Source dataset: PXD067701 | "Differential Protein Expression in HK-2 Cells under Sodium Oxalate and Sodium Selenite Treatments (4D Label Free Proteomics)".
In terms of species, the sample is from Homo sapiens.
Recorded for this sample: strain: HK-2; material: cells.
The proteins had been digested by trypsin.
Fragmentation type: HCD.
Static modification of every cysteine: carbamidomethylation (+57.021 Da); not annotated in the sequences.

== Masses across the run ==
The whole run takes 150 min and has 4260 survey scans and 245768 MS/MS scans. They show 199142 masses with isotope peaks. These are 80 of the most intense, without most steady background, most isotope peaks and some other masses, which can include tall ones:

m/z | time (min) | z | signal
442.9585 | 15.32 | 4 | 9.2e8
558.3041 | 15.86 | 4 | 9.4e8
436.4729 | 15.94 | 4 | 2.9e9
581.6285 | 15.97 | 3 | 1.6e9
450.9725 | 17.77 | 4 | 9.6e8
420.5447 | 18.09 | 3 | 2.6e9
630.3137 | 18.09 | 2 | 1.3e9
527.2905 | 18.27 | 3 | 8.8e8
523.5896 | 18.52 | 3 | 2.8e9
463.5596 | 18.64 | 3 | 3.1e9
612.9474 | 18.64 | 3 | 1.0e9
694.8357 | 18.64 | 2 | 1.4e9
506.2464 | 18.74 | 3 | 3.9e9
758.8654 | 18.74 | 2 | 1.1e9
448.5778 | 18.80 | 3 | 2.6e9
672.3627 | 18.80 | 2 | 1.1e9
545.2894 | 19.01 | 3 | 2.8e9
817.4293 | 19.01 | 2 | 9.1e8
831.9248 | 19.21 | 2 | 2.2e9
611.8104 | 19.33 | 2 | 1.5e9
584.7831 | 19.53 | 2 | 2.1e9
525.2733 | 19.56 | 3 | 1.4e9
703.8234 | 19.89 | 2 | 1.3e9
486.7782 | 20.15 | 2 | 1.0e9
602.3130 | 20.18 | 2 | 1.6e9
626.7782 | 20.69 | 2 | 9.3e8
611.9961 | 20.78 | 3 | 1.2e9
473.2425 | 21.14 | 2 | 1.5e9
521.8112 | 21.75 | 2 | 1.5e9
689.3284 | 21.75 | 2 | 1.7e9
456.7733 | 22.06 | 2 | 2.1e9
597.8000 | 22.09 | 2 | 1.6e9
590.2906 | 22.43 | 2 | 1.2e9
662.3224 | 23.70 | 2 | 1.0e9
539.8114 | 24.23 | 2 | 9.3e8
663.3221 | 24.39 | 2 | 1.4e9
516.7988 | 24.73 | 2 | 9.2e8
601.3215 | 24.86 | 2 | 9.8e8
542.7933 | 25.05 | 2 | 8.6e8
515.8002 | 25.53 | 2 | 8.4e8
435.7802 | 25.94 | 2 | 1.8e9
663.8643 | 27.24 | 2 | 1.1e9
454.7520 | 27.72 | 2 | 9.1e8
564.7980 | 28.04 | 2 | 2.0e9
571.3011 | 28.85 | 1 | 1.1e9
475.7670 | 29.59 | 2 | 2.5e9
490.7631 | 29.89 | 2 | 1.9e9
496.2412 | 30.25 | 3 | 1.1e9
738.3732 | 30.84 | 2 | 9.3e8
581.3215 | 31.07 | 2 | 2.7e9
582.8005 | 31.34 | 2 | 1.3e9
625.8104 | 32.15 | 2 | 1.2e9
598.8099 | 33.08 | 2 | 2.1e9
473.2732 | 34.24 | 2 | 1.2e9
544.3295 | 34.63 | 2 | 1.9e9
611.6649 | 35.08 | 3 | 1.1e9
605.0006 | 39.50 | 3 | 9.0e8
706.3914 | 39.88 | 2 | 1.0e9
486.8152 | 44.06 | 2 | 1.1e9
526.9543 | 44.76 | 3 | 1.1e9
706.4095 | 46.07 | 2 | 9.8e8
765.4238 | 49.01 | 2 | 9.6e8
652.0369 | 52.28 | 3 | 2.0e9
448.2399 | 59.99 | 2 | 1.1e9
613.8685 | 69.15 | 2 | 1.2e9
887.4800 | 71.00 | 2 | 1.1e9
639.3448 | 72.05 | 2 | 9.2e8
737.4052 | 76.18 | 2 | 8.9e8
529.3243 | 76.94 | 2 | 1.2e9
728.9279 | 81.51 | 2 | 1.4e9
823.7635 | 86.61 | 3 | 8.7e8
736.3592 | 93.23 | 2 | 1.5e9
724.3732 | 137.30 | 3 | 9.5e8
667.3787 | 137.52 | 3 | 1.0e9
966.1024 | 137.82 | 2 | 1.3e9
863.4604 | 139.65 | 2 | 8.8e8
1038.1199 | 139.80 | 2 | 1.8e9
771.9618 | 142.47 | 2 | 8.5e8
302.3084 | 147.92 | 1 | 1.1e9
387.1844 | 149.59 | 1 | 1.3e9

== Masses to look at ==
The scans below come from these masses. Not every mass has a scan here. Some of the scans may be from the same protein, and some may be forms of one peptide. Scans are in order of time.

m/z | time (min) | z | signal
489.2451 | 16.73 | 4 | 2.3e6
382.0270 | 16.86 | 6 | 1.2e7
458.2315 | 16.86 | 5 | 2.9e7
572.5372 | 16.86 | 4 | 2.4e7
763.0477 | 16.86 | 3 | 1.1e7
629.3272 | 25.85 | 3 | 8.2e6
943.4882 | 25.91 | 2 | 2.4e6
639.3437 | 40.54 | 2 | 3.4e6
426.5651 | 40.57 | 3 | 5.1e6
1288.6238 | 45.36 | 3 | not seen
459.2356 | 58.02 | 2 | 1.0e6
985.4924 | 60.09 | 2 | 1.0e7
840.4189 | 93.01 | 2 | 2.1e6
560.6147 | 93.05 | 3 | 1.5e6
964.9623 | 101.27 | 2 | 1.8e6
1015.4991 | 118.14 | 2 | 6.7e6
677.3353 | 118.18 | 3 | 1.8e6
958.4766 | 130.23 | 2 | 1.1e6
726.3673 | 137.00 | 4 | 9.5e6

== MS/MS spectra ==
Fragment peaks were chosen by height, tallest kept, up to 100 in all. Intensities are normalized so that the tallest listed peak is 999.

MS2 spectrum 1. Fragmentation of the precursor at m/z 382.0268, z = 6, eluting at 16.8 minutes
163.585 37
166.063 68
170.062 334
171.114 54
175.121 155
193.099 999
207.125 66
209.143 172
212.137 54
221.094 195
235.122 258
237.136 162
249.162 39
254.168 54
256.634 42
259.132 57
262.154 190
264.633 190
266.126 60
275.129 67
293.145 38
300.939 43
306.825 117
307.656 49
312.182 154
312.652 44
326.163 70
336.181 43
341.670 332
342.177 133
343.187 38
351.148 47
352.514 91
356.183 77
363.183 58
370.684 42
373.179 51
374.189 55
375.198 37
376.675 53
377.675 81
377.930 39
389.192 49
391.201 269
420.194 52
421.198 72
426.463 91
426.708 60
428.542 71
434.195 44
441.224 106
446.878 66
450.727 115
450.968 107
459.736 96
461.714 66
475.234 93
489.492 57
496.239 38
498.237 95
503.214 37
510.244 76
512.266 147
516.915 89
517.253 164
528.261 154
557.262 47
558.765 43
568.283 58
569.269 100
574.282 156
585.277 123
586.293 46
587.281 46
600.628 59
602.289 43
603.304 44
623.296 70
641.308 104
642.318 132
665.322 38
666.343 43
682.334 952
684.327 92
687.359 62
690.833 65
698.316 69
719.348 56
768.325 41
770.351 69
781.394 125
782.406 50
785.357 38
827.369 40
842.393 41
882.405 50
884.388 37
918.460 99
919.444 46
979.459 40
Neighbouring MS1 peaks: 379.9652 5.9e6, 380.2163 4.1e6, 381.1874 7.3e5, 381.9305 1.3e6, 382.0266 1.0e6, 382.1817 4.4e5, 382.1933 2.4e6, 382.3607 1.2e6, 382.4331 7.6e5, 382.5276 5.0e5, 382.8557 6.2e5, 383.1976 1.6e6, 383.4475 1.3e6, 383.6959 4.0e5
What each peak is: y(1) +R 175.12, y(2) +S 262.15, y(4) +HE 528.26, y(4)(2+) 264.63, y(5) +G 585.28, y(5)(2+) 293.15, y(6) +P 682.33, y(6)(2+) 341.67, y(7) +V 781.39, y(8) +H 918.46, y(8)(2+) 459.74, y(8)(3+) 306.83, y(9)(3+) +H 352.51, y(11)(2+) +PM 642.32, y(11)(3+) 428.54, y(12)(2+) +P 690.83, y(13)(2+) +G 719.35, y(16)(3+) +PHQ 600.63, b(2) +GY 221.09, b(4) +LG 391.20, b(16)(3+) 568.28, b(17)(3+) +G 587.28, y(3)-H2O 373.18, y(4)-H2O 510.24, y(8)-H2O(2+) 450.73, a(2) 193.10, LG internal 171.11, PH-CO internal 207.13, HV-CO internal 209.14, PH internal 235.12, HV internal 237.14, HQ internal 266.13, HH internal 275.13, PHQ internal 363.18, PPHQG internal 517.25, PMHHV internal 602.29
Peptide call: GYLGPPHQGPPMHHVPGHESR
Est. probability: 0.99

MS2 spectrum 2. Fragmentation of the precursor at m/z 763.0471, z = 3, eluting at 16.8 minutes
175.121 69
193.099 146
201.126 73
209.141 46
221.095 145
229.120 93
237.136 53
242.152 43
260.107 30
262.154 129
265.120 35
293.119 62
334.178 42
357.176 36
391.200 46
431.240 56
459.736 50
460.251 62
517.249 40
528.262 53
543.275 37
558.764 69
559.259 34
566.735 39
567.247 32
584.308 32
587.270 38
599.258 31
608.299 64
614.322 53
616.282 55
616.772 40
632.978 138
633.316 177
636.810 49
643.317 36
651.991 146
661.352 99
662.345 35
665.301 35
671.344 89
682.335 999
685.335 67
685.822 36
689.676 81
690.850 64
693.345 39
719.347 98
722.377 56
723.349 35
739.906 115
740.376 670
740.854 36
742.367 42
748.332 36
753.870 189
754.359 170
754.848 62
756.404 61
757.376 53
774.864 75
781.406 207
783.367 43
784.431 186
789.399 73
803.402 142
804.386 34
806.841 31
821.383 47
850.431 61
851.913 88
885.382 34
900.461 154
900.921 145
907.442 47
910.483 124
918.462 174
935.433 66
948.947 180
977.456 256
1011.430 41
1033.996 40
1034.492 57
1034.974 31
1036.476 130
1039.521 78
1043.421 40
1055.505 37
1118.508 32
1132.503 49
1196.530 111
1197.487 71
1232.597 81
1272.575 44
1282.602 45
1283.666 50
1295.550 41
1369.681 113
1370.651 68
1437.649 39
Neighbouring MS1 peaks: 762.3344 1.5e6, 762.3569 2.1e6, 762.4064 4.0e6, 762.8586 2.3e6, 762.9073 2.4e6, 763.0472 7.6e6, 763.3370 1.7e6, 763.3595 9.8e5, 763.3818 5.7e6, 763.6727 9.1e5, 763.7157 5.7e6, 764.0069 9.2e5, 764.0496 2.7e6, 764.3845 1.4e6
Same neutral mass as scan 1, in a different charge state and at about the same time. The peaks in common include scan 1's y(2), y(4), y(6), y(7), y(8), y(8)(2+), y(12)(2+) and y(13)(2+).
What each peak is: y(1) +R 175.12, y(2) +S 262.15, y(4) +HE 528.26, y(6) +PG 682.34, y(7) +V 781.41, y(8) +H 918.46, y(8)(2+) 459.74, y(9) +H 1055.51, y(12)(2+) +PPM 690.85, y(13)(2+) +G 719.35, y(14)(2+) +Q 783.37, y(18)(2+) 977.46, y(19)(2+) +L 1034.00, y(19)(3+) 689.68, b(2) +GY 221.10, b(3) +L 334.18, b(4) +G 391.20, b(7) +PPH 722.38, b(8) +Q 850.43, b(9) +G 907.44, b(12) +PPM 1232.60, b(13) +H 1369.68, b(13)(2+) 685.34, b(14)(2+) +H 753.87, b(15)(2+) +V 803.40, b(16)(2+) +P 851.91, b(18)(2+) +GH 948.95, y(6)-NH3 665.30, y(8)-H2O 900.46, y(11)-H2O(2+) 633.32, y(14)-NH3(2+) 774.86, b(12)-NH3(2+) 608.30, a(2) 193.10, precursor-NH3(3+) 757.38, HV-CO internal 209.14, HV internal 237.14, y(19)(2+) iso1 1034.49
Peptide call: GYLGPPHQGPPMHHVPGHESR
Est. probability: 0.99

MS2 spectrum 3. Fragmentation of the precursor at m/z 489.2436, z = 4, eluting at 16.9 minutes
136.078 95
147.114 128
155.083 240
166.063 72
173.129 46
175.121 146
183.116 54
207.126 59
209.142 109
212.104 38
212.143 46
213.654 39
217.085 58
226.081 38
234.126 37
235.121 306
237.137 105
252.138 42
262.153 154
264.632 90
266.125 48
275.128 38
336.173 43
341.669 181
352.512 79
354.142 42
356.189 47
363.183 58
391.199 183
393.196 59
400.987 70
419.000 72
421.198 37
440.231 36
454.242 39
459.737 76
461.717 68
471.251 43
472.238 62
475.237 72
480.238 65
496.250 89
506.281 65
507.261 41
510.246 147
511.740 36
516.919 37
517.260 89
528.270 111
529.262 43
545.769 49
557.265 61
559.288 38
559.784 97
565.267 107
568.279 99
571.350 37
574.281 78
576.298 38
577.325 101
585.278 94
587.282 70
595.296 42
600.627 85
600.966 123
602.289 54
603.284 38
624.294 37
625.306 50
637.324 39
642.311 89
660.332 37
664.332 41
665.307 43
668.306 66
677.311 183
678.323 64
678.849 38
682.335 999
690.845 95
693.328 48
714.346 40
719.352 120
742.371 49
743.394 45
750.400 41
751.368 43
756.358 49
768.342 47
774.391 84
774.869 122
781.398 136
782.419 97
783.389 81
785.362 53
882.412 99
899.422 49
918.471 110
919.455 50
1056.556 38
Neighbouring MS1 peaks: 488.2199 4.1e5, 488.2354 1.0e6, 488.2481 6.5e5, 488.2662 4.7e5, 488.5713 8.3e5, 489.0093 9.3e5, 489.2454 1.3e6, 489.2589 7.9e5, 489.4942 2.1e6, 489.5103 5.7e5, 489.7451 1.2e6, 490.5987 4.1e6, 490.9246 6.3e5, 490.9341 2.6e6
Compared with scan 1, this peptide measures about 333.17 Da lighter. The peaks in common include that scan's y(7), y(8), y(8)(2+), y(9)(3+), y(11)(2+), y(12)(2+), y(13)(2+) and y(16)(3+).
What each peak is: y(1) +R 175.12, y(2) +S 262.15, y(3) +E 391.20, y(4)(2+) +H 264.63, y(5) +G 585.28, y(6) +P 682.34, y(6)(2+) 341.67, y(7) +V 781.40, y(8) +H 918.47, y(8)(2+) 459.74, y(9)(2+) +H 528.27, y(9)(3+) 352.51, y(11)(2+) +PM 642.31, y(12)(2+) +P 690.85, y(13)(2+) +G 719.35, y(14)(2+) +Q 783.39, y(15)(3+) +H 568.28, y(16)(3+) +P 600.63, b(2) +GP 155.08, b(3) +P 252.14, b(5) +HQ 517.26, b(6) +G 574.28, b(7)(2+) +P 336.17, b(9) +PM 899.42, b(11)(2+) +HH 587.28, y(4)-H2O 510.25, y(6)-H2O 664.33, y(6)-NH3 665.31, y(14)-H2O(2+) 774.39, y(14)-NH3(2+) 774.87, b(3)-H2O 234.13, b(8)-NH3 751.37, b(9)-NH3 882.41, PH-CO internal 207.13, HV-CO internal 209.14, ES internal 217.09, PH internal 235.12, HV internal 237.14, HH internal 275.13, HES internal 354.14, PHQ internal 363.18, HHVP internal 471.25, y(16)(3+) iso1 600.97
Peptide call: GPPHQGPPMHHVPGHESR
Est. probability: 0.99

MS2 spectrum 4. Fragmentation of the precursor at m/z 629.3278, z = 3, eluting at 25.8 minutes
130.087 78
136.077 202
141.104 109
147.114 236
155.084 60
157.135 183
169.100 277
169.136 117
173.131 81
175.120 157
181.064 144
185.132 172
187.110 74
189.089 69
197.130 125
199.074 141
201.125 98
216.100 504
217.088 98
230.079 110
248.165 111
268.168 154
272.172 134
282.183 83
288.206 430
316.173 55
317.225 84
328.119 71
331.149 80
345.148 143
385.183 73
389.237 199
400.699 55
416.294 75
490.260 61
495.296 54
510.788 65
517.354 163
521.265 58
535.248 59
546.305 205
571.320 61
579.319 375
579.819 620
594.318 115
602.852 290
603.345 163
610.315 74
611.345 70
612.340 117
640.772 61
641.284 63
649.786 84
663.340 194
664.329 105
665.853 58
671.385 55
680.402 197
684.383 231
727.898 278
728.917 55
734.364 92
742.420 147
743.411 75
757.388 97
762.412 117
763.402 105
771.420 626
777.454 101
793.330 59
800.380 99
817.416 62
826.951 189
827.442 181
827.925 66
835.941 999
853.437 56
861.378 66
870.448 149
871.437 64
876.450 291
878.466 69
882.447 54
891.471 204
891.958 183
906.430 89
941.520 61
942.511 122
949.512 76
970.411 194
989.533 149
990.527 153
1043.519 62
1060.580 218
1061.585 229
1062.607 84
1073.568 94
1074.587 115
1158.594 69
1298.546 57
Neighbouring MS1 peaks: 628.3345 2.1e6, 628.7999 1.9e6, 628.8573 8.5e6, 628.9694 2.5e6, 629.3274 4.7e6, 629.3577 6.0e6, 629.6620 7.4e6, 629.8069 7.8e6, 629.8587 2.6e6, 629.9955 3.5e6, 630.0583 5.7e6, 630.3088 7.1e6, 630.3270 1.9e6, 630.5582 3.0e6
What each peak is: y(1) +R 175.12, y(2) +P 272.17, y(8)(2+) 510.79, y(9)(2+) +A 546.31, y(10)(2+) +I 602.85, y(11)(2+) +Y 684.38, y(12)(2+) +S 727.90, y(13)(2+) +S 771.42, y(14)(2+) +E 835.94, b(2) +SQ 216.10, b(3) +E 345.15, y(9)-NH3 1074.59, y(13)-H2O(2+) 762.41, y(15)-NH3(2+) 891.47, b(2)-NH3 199.07, b(3)-NH3 328.12, Y immonium 136.08
Peptide call: SQESSYIATQYSLRPR
Est. probability: 0.99

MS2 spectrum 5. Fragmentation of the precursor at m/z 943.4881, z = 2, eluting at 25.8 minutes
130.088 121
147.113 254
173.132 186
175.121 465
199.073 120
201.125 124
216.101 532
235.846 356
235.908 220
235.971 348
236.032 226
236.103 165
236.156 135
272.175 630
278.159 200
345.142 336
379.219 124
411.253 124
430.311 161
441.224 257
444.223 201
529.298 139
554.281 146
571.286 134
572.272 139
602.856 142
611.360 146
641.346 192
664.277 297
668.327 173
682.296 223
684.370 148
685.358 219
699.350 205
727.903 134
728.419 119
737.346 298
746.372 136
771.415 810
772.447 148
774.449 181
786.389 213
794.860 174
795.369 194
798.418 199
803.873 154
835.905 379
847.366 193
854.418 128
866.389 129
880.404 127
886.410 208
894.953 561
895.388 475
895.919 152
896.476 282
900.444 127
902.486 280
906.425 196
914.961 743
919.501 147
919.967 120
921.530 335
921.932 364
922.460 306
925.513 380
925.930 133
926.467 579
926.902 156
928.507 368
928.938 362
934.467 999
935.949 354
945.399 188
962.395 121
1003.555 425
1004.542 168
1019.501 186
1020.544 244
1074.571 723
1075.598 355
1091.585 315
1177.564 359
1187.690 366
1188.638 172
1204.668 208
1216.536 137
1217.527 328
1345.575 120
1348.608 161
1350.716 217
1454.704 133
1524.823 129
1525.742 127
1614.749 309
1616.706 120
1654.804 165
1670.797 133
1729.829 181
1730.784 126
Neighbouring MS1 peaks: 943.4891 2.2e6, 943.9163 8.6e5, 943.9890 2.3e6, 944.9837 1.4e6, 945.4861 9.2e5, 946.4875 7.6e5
Same neutral mass as scan 4, in a different charge state and at about the same time. Shared peaks include scan 4's b(2), b(3), y(1), y(2), y(11)(2+), y(12)(2+) and y(13)(2+).
What each peak is: y(1) +R 175.12, y(2) +P 272.18, y(7) 919.50, y(8) +T 1020.54, y(9) +A 1091.59, y(10) +I 1204.67, y(11)(2+) +Y 684.37, y(12)(2+) +S 727.90, y(13)(2+) +S 771.42, b(2) +SQ 216.10, b(3) +E 345.14, b(8) 866.39, b(12) 1345.58, b(14) +LR 1614.75, y(3)-NH3 411.25, y(5)-NH3 611.36, y(7)-NH3 902.49, y(9)-NH3 1074.57, y(11)-NH3 1350.72, b(2)-NH3 199.07, precursor-H2O(2+) 934.47
Peptide call: SQESSYIATQYSLRPR
Est. probability: 0.99

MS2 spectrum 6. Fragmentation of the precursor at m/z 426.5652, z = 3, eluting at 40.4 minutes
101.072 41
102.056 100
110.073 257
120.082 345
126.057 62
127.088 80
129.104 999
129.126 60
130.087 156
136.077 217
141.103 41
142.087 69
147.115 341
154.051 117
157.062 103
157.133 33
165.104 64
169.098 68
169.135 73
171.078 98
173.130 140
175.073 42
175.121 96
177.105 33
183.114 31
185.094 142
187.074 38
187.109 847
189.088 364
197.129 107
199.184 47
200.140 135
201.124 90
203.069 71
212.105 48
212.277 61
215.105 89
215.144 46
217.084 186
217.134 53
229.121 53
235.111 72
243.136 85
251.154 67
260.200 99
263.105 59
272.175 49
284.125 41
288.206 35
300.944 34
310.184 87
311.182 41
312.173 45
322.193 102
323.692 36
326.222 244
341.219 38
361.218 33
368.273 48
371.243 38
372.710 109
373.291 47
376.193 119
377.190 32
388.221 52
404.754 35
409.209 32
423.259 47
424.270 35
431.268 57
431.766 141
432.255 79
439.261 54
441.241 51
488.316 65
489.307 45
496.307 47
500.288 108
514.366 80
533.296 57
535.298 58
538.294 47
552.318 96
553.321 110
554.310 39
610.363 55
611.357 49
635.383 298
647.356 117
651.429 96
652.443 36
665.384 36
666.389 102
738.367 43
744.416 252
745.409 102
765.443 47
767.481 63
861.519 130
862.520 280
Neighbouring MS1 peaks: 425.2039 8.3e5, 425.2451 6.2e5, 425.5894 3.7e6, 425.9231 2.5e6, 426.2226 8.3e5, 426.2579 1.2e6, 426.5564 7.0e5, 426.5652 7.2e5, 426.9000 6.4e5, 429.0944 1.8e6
What each peak is: y(1) +R 175.12, y(2) +P 272.18, y(3) +V 371.24, y(4) +E 500.29, y(5) +F 647.36, y(6) +P 744.42, y(6)(2+) 372.71, y(7)(2+) +H 441.24, y(9)(2+) +AL 533.30, y(10)(3+) +P 388.22, b(3) +DPA 284.13, a(2) 185.09, E immonium 102.06, H immonium 110.07, F immonium 120.08
Peptide call: DPALHPFEVPR
Est. probability: 0.98

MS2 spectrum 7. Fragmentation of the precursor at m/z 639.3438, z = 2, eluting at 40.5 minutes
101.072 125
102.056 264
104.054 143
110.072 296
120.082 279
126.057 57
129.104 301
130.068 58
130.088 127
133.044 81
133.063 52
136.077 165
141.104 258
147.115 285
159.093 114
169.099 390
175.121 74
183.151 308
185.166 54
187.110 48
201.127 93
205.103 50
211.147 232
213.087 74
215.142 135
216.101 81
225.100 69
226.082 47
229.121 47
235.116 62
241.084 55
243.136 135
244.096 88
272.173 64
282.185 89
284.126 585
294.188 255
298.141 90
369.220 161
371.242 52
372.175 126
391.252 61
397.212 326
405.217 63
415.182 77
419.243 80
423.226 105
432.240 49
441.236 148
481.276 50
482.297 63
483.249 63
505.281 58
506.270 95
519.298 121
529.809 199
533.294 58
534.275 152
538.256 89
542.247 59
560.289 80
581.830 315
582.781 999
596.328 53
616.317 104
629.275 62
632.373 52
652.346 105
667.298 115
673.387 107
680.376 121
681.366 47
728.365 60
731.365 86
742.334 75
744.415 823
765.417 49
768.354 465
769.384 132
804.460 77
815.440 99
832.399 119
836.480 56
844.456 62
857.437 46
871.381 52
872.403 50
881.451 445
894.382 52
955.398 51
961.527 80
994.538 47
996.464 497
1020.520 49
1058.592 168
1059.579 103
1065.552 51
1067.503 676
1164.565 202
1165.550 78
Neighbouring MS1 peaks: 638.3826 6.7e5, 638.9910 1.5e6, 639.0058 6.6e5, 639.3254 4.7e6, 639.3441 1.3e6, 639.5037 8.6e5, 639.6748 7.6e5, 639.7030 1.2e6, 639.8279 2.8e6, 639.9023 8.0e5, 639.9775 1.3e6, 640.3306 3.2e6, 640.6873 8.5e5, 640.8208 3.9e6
The same neutral mass as scan 6, in a different charge state and at about the same time. Shared peaks include that scan's b(3), y(1), y(2), y(3), y(6), y(7)(2+) and y(9)(2+).
What each peak is: y(1) +R 175.12, y(2) +P 272.17, y(3) +V 371.24, y(6) +PFE 744.42, y(7) +H 881.45, y(7)(2+) 441.24, y(8) +L 994.54, y(9)(2+) +A 533.29, y(10)(2+) +P 581.83, b(2) +DP 213.09, b(3) +A 284.13, b(4) +L 397.21, b(5) +H 534.28, y(4)-NH3 483.25, PAL internal 282.19, PALH internal 419.24, E immonium 102.06, H immonium 110.07, F immonium 120.08
Peptide call: DPALHPFEVPR
Est. probability: 0.99

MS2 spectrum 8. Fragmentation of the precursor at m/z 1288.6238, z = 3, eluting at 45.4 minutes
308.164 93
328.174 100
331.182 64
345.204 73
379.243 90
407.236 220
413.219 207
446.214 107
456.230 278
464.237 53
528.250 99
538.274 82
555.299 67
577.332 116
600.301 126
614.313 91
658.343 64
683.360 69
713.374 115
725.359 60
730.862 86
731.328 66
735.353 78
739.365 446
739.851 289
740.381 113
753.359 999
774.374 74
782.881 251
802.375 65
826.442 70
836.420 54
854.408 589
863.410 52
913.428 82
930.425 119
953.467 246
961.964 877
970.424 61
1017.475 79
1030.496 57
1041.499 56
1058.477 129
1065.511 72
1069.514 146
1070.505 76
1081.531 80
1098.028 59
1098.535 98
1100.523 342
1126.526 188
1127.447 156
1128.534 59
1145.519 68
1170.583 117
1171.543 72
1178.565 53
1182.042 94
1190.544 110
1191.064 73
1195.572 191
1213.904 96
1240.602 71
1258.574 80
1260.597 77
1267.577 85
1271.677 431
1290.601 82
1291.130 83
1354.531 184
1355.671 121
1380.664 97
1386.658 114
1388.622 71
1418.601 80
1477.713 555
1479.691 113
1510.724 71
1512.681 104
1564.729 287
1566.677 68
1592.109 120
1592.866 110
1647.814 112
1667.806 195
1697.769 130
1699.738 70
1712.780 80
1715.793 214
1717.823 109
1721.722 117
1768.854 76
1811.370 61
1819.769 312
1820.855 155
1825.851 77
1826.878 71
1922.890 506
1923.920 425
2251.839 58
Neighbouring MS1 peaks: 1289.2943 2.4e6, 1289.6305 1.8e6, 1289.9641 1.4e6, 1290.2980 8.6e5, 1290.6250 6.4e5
What each peak is: y(3) +HEK 413.22, y(4) +D 528.25, y(6) +PQ 753.36, y(7) +T 854.41, y(8) +V 953.47, y(9) +Q 1081.53, y(10) +N 1195.57, y(12) +GQ 1380.66, y(13) +P 1477.71, y(13)(2+) 739.37, y(14) +S 1564.73, y(14)(2+) 782.88, y(16) +GF 1768.85, y(17) +G 1825.85, y(17)(2+) 913.43, y(18) +P 1922.89, y(18)(2+) 961.96, y(20)(2+) +SQ 1069.51, y(21)(2+) +G 1098.03, y(22)(2+) +G 1126.53, y(23)(2+) +Q 1190.54, y(25)(2+) +SI 1290.60, b(3) +[Gln->pyro-Glu]-QVP 308.16, b(4) +V 407.24, b(5) +M 538.27, y(6)-H2O 735.35, y(10)-NH3 1178.57, y(13)-NH3(2+) 730.86, y(14)-NH3(2+) 774.37, y(19)-NH3(2+) 1017.48, y(23)-NH3(2+) 1182.04, b(9)-H2O 863.41, b(13)-NH3 1267.58, b(20)-H2O 1923.92, PVM internal 328.17, PVMQ internal 456.23, y(21)(2+) iso1 1098.54
Peptide call: [Gln->pyro-Glu]-QVPVMQGTGM[Oxidation]QGASIQGGSQPGGFSPGQNQVTPQDHEK
Est. probability: 0.90

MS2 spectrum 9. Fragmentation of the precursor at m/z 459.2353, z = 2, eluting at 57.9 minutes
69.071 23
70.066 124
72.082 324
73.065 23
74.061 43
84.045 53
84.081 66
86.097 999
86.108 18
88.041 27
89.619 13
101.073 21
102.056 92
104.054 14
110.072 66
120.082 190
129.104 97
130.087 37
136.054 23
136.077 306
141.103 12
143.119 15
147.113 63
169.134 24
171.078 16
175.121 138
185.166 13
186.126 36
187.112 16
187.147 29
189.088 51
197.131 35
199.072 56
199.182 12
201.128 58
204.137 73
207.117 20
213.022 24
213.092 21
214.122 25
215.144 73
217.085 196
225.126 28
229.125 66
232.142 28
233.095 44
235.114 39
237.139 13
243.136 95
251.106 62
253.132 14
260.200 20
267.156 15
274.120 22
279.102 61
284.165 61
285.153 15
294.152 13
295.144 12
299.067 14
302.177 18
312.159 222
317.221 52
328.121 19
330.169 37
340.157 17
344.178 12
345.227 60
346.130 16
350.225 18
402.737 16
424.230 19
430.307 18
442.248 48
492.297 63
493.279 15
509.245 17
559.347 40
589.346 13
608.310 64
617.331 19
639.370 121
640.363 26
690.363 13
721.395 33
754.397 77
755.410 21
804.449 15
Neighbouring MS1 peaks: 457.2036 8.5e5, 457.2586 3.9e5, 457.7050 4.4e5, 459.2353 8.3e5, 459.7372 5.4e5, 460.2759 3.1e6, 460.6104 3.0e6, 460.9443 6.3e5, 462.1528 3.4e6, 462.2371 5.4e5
What each peak is: y(1) +R 175.12, y(2) +G 232.14, y(3) +I 345.23, y(4) +F 492.30, y(5) +F 639.37, y(6) +D 754.40, b(2) +YD 279.10, a(2) 251.11, L/I immonium 86.10, D immonium 88.04, F immonium 120.08, Y immonium 136.08
Peptide call: YDFFIGR
Est. probability: 0.90

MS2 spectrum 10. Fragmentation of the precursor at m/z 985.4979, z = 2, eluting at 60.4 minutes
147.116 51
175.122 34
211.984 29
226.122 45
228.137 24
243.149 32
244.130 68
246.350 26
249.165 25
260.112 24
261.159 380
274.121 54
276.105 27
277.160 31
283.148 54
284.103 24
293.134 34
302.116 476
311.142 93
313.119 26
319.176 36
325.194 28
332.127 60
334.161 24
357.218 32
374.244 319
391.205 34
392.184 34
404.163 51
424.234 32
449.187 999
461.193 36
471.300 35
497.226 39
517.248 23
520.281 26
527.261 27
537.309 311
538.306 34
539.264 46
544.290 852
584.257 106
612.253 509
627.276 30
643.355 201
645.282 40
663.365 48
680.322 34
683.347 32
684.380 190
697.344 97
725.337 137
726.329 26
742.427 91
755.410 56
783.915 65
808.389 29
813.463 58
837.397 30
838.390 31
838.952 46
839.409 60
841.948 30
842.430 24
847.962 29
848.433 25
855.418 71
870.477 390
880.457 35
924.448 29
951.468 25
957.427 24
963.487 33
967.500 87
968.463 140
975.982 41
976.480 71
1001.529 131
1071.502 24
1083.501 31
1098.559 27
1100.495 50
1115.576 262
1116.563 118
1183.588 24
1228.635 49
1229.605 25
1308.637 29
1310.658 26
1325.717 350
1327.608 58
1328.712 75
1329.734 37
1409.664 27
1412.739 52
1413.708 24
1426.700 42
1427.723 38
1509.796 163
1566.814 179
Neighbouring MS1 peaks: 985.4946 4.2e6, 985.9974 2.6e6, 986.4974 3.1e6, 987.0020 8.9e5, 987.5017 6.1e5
What each peak is: y(1) +R 175.12, y(3) +GS 319.18, y(5) +PQ 544.29, y(6) +V 643.36, y(7) +V 742.43, y(8) +A 813.46, y(9) +G 870.48, y(10) +M 1001.53, y(11) +N 1115.58, y(12) +I 1228.64, y(13) +P 1325.72, y(13)(2+) 663.37, y(14) +S 1412.74, y(15) +P 1509.80, y(15)(2+) 755.41, y(16) +G 1566.81, y(16)(2+) 783.92, b(3) +SGM 276.11, b(4) +Q 404.16, b(5) +G 461.19, b(7) +PS 645.28, b(9) +PI 855.42, b(11) +NM 1100.50, b(14) +GAV 1327.61, b(15) +V 1426.70, y(5)-NH3 527.26, y(11)-NH3 1098.56, y(17)-H2O(2+) 838.95, b(9)-H2O 837.40, b(9)-NH3 838.39, b(15)-NH3 1409.66, precursor-H2O(2+) 976.48, GAV internal 228.14
Peptide call: SGMQGPSPINMGAVVPQGSR
Est. probability: 0.99

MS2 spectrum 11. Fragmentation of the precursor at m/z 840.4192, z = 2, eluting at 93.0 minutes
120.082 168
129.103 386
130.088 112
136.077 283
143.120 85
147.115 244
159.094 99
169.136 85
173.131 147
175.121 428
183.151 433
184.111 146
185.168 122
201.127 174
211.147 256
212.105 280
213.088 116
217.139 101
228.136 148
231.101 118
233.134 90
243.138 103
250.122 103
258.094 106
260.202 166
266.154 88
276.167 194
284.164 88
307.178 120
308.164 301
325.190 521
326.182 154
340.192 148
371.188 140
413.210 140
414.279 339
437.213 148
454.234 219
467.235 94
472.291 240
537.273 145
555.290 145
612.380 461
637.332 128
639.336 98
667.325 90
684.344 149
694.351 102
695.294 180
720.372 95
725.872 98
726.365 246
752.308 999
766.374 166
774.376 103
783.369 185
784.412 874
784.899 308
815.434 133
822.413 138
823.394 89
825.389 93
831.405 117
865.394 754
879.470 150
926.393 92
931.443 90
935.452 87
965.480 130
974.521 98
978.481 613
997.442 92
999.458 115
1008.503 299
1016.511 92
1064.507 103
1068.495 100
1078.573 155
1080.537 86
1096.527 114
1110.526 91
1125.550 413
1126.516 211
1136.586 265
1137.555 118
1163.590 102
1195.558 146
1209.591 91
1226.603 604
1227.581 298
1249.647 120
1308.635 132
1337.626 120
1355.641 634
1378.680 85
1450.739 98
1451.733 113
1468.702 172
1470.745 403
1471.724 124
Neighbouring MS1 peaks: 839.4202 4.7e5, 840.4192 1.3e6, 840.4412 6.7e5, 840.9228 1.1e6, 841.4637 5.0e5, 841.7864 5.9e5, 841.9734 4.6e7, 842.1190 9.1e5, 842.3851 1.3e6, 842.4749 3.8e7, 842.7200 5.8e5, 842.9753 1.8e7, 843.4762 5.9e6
What each peak is: y(1) +R 175.12, y(7) 752.31, y(8) +L 865.39, y(9) +L 978.48, y(10) +F 1125.55, y(11) +T 1226.60, y(12) +E 1355.64, b(2) +NP 212.11, b(3) +I 325.19, b(4) +E 454.23, b(5) +T 555.29, b(7) +FL 815.43, y(12)-H2O 1337.63, b(3)-H2O 307.18, b(3)-NH3 308.16, b(4)-NH3 437.21, b(5)-H2O 537.27, b(6)-H2O 684.34, a(2) 184.11, precursor-H2O(2+) 831.41, PIE internal 340.19, F immonium 120.08
Peptide call: NPIETFLLGSCASDR
Est. probability: 0.99

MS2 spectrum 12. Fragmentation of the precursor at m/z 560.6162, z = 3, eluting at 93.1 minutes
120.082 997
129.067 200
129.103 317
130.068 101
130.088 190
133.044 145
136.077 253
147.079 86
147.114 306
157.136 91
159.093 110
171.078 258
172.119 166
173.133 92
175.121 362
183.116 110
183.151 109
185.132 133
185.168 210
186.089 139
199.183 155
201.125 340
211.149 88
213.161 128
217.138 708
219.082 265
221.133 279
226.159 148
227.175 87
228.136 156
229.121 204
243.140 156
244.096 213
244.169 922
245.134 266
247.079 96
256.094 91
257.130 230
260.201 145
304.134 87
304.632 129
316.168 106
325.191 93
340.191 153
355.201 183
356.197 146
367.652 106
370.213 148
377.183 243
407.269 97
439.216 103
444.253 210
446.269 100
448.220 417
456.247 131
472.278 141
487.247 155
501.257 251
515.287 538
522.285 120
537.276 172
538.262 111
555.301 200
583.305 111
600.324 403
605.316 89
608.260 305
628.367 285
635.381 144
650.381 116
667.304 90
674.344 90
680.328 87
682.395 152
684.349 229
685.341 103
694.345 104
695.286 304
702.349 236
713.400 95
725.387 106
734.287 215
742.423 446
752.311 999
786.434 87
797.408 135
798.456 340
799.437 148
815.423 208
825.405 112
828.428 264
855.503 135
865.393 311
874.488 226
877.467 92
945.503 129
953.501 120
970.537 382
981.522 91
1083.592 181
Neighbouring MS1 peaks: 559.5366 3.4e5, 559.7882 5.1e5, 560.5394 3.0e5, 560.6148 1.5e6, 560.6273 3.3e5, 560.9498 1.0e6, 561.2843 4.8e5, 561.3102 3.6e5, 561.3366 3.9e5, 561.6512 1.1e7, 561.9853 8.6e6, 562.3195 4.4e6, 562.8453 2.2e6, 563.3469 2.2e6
The same neutral mass as scan 11, in a different charge state and at about the same time. The peaks in common include scan 11's b(3), y(1), y(7) and y(8).
What each peak is: y(1) +R 175.12, y(3) +SD 377.18, y(4) +A 448.22, y(5) +C 608.26, y(5)(2+) 304.63, y(6) +S 695.29, y(7) +G 752.31, y(8) +L 865.39, b(3) +NPI 325.19, b(6) +ETF 702.35, y(7)-H2O 734.29, y(7)-H2O(2+) 367.65, b(5)-H2O 537.28, b(5)-NH3 538.26, b(6)-H2O 684.35, PIE internal 340.19, F immonium 120.08, C(cam) immonium 133.04
Peptide call: NPIETFLLGSCASDR
Est. probability: 0.99

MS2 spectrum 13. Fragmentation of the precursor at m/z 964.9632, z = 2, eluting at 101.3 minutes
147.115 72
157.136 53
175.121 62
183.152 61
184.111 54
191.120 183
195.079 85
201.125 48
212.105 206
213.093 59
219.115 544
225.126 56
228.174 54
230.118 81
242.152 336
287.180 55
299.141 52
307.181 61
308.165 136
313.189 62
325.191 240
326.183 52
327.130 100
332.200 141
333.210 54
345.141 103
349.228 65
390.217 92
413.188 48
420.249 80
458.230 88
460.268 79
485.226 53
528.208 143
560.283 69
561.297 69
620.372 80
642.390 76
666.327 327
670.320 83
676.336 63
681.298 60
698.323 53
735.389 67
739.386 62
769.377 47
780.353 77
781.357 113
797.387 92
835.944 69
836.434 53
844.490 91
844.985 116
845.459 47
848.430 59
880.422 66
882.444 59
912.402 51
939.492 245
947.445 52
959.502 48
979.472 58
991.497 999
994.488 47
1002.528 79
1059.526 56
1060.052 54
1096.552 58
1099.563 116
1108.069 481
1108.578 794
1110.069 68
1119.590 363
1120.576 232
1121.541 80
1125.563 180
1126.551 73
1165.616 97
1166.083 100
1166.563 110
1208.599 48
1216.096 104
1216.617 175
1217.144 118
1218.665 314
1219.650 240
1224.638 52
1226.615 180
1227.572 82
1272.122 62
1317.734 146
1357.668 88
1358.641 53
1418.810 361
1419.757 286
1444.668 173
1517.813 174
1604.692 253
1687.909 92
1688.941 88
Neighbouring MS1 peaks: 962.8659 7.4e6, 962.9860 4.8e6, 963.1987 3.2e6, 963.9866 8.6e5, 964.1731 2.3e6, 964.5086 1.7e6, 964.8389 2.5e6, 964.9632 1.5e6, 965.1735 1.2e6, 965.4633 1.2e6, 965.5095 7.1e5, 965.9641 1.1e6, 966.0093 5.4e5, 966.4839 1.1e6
What each peak is: y(1) +K 147.12, y(3) +SV 333.21, y(4) +S 420.25, y(6) +SI 620.37, y(7) +D 735.39, y(8) +F 882.44, y(9) +G 939.49, y(10) +W 1125.56, y(11) +T 1226.62, y(12) +M 1357.67, y(13) +S 1444.67, y(14) +C 1604.69, b(2) +NP 212.11, b(3) +I 325.19, b(4) +C 485.23, y(2)-H2O 228.17, y(11)-H2O 1208.60, y(12)-H2O(2+) 670.32, b(2)-NH3 195.08, b(3)-H2O 307.18, b(3)-NH3 308.17, a(2) 184.11
Peptide call: NPICSMTWGFDSISSVK
Est. probability: 0.99

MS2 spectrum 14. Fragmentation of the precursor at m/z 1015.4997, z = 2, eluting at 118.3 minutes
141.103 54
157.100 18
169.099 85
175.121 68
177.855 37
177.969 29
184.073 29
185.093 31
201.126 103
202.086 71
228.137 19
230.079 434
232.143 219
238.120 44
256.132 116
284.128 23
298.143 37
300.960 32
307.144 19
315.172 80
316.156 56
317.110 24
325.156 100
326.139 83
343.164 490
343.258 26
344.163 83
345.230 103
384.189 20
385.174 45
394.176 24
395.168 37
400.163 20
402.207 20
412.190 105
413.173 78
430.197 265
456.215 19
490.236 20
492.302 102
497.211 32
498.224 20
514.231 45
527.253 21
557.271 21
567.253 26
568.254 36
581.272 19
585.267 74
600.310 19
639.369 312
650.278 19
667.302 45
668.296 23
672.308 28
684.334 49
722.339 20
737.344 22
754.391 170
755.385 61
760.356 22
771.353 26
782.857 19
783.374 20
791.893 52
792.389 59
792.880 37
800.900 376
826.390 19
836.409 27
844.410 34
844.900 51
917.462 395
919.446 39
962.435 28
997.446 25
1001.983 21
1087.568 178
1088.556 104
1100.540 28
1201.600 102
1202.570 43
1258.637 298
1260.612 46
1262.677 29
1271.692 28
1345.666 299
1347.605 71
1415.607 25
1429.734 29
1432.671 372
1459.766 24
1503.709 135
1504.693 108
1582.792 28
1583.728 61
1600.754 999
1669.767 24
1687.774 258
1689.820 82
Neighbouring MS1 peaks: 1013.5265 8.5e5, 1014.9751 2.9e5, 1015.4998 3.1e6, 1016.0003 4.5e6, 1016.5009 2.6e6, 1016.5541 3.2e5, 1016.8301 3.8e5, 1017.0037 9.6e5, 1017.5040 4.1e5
Relative to scan 9, the neutral mass is about 1112.53 Da heavier. The peaks in common include scan 9's y(1), y(2), y(3), y(4), y(5) and y(6).
What each peak is: y(1) +R 175.12, y(2) +G 232.14, y(3) +I 345.23, y(4) +F 492.30, y(5) +F 639.37, y(6) +D 754.39, y(7) +Y 917.46, y(9) +AV 1087.57, y(10) +N 1201.60, y(11) +G 1258.64, y(12) +S 1345.67, y(15)(2+) +PAS 800.90, y(16)(2+) +S 844.41, b(2) +ND 230.08, b(3) +L 343.16, b(4) +S 430.20, b(5) +P 527.25, y(15)-H2O 1582.79, y(15)-H2O(2+) 791.89, y(15)-NH3(2+) 792.39, b(3)-H2O 325.16, b(3)-NH3 326.14, b(4)-H2O 412.19, b(4)-NH3 413.17, b(6)-NH3 581.27, b(7)-H2O 667.30, b(7)-NH3 668.30, b(11)-NH3 997.45, a(2) 202.09, a(3) 315.17, PA-CO internal 141.10, SP-CO internal 157.10, PA internal 169.10, SP internal 185.09, LS internal 201.13, SPA-H2O internal 238.12, SPA internal 256.13, PASSGN internal 514.23
Peptide call: NDLSPASSGNAVYDFFIGR
Est. probability: 0.99

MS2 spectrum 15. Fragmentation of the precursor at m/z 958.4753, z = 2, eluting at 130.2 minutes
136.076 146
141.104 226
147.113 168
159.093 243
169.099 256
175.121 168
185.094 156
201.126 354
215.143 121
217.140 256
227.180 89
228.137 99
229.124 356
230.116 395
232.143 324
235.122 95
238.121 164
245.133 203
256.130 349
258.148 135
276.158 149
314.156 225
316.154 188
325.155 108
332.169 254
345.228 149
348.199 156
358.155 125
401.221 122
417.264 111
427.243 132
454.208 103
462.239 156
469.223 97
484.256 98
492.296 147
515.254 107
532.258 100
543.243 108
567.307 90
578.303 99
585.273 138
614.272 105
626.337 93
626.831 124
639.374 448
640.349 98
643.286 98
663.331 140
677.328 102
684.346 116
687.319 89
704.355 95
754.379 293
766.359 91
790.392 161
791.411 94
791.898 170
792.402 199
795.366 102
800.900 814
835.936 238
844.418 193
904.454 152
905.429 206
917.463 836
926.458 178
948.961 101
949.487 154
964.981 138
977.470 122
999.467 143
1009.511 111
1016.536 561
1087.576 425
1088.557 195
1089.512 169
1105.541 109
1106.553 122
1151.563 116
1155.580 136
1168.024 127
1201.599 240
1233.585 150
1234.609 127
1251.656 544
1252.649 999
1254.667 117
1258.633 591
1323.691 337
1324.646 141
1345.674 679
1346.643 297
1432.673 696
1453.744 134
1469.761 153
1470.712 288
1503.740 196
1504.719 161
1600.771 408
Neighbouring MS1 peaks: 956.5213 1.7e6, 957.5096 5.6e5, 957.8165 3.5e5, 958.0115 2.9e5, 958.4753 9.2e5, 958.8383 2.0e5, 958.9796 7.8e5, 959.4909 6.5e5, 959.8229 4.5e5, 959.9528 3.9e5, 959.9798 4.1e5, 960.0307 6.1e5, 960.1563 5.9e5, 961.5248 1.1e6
Compared with scan 14, this peptide measures about 114.05 Da lighter. Shared peaks include that scan's y(5), y(7), y(9), y(10), y(11), y(12), y(15)(2+) and y(16)(2+). Moved by the same mass: scan 14's b(4) to 316.15 (b(3) here).
What each peak is: y(1) +R 175.12, y(2) +G 232.14, y(3) +I 345.23, y(4) +F 492.30, y(5) +F 639.37, y(7) +YD 917.46, y(8) +V 1016.54, y(9) +A 1087.58, y(10) +N 1201.60, y(11) +G 1258.63, y(12) +S 1345.67, y(13) +S 1432.67, y(14) +A 1503.74, y(15) +P 1600.77, y(15)(2+) 800.90, y(16)(2+) +S 844.42, b(2) +DL 229.12, b(3) +S 316.15, b(11) 999.47, y(15)-H2O(2+) 791.90, a(2) 201.13, SPA-H2O internal 238.12, SPA internal 256.13, Y immonium 136.08, y(15)-H2O(2+) iso1 792.40
Peptide call: DLSPASSGNAVYDFFIGR
Est. probability: 0.99

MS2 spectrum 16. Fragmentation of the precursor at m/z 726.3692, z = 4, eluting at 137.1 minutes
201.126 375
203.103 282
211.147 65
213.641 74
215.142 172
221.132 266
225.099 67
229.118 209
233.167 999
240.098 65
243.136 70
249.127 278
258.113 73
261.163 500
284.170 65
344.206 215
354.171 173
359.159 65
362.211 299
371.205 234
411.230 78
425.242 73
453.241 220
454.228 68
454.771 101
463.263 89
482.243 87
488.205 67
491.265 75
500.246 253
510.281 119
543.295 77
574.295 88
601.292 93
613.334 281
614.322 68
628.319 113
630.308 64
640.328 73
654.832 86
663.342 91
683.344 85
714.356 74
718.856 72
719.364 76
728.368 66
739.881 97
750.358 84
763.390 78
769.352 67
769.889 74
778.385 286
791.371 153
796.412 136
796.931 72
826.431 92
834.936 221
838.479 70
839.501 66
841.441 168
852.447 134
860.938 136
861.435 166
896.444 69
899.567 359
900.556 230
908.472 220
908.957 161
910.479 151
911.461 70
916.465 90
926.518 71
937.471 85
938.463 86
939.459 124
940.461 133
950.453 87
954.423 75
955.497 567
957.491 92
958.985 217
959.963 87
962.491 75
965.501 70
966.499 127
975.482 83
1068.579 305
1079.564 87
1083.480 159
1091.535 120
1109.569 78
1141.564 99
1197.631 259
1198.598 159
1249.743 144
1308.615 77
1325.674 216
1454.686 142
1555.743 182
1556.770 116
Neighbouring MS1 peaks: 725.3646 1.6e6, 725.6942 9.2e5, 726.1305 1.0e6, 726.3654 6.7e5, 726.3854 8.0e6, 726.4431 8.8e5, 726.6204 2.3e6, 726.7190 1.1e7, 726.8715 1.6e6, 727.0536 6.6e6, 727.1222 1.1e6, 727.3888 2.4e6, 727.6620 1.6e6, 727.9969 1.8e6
What each peak is: y(7) 838.48, y(10) +DST 1141.56, y(12)(2+) +SH 683.34, y(13)(2+) +L 739.88, y(14)(2+) +I 796.41, y(15)(2+) +E 860.94, y(15)(3+) 574.30, y(16)(2+) +V 910.48, b(6) 628.32, b(7) +Y 791.37, b(8) +Y 954.42, b(9) +E 1083.48, y(7)-NH3(2+) 411.23, y(17)-NH3(2+) 966.50, y(15)(2+) iso1 861.44
Peptide call: WPGSSLYYEVEILSHDSTSQLYTVK
Est. probability: 0.90

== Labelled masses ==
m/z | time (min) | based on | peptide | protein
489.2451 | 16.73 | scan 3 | GPPHQGPPMHHVPGHESR | CSTF2
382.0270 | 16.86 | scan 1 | GYLGPPHQGPPMHHVPGHESR | CSTF2
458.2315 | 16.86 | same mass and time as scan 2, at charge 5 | GYLGPPHQGPPMHHVPGHESR | CSTF2
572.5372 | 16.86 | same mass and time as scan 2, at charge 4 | GYLGPPHQGPPMHHVPGHESR | CSTF2
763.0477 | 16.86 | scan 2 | GYLGPPHQGPPMHHVPGHESR | CSTF2
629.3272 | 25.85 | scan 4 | SQESSYIATQYSLRPR | LBR
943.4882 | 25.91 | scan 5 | SQESSYIATQYSLRPR | LBR
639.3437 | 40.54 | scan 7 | DPALHPFEVPR | DCAF13
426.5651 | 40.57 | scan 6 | DPALHPFEVPR | DCAF13
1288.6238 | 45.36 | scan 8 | [Gln->pyro-Glu]-QVPVMQGTGM[Oxidation]QGASIQGGSQPGGFSPGQNQVTPQDHEK | CSTF2
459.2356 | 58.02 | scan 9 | YDFFIGR | LBR (or a close relative)
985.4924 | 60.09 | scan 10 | SGMQGPSPINMGAVVPQGSR | CSTF2
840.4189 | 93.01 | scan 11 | NPIETFLLGSCASDR | DCAF13
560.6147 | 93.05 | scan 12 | NPIETFLLGSCASDR | DCAF13
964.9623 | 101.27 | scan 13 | NPICSMTWGFDSISSVK | DCAF13
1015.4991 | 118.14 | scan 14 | NDLSPASSGNAVYDFFIGR | LBR
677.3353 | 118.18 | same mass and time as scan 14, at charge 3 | NDLSPASSGNAVYDFFIGR | LBR
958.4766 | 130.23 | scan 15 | DLSPASSGNAVYDFFIGR | LBR
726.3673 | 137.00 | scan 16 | WPGSSLYYEVEILSHDSTSQLYTVK | LBR

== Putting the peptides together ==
- Scans 1, 2, 3, 8 and 10: 4 peptides of Cleavage stimulation factor subunit 2 (CSTF2, P33240). These scans cover residues 345-365 and 480-537 of its 577 residues.
- Scans 4, 5, 9, 14, 15 and 16: 5 peptides of Delta(14)-sterol reductase LBR (LBR, Q14739). These scans cover residues 16-40, 156-171 and 354-372 of its 615 residues. 1 of the peptides could also come from a close relative.
- Scans 6, 7, 11, 12 and 13: 3 peptides of DDB1- and CUL4-associated factor 13 (DCAF13, Q9NV06). These scans cover residues 29-39, 187-203 and 205-219 of its 445 residues.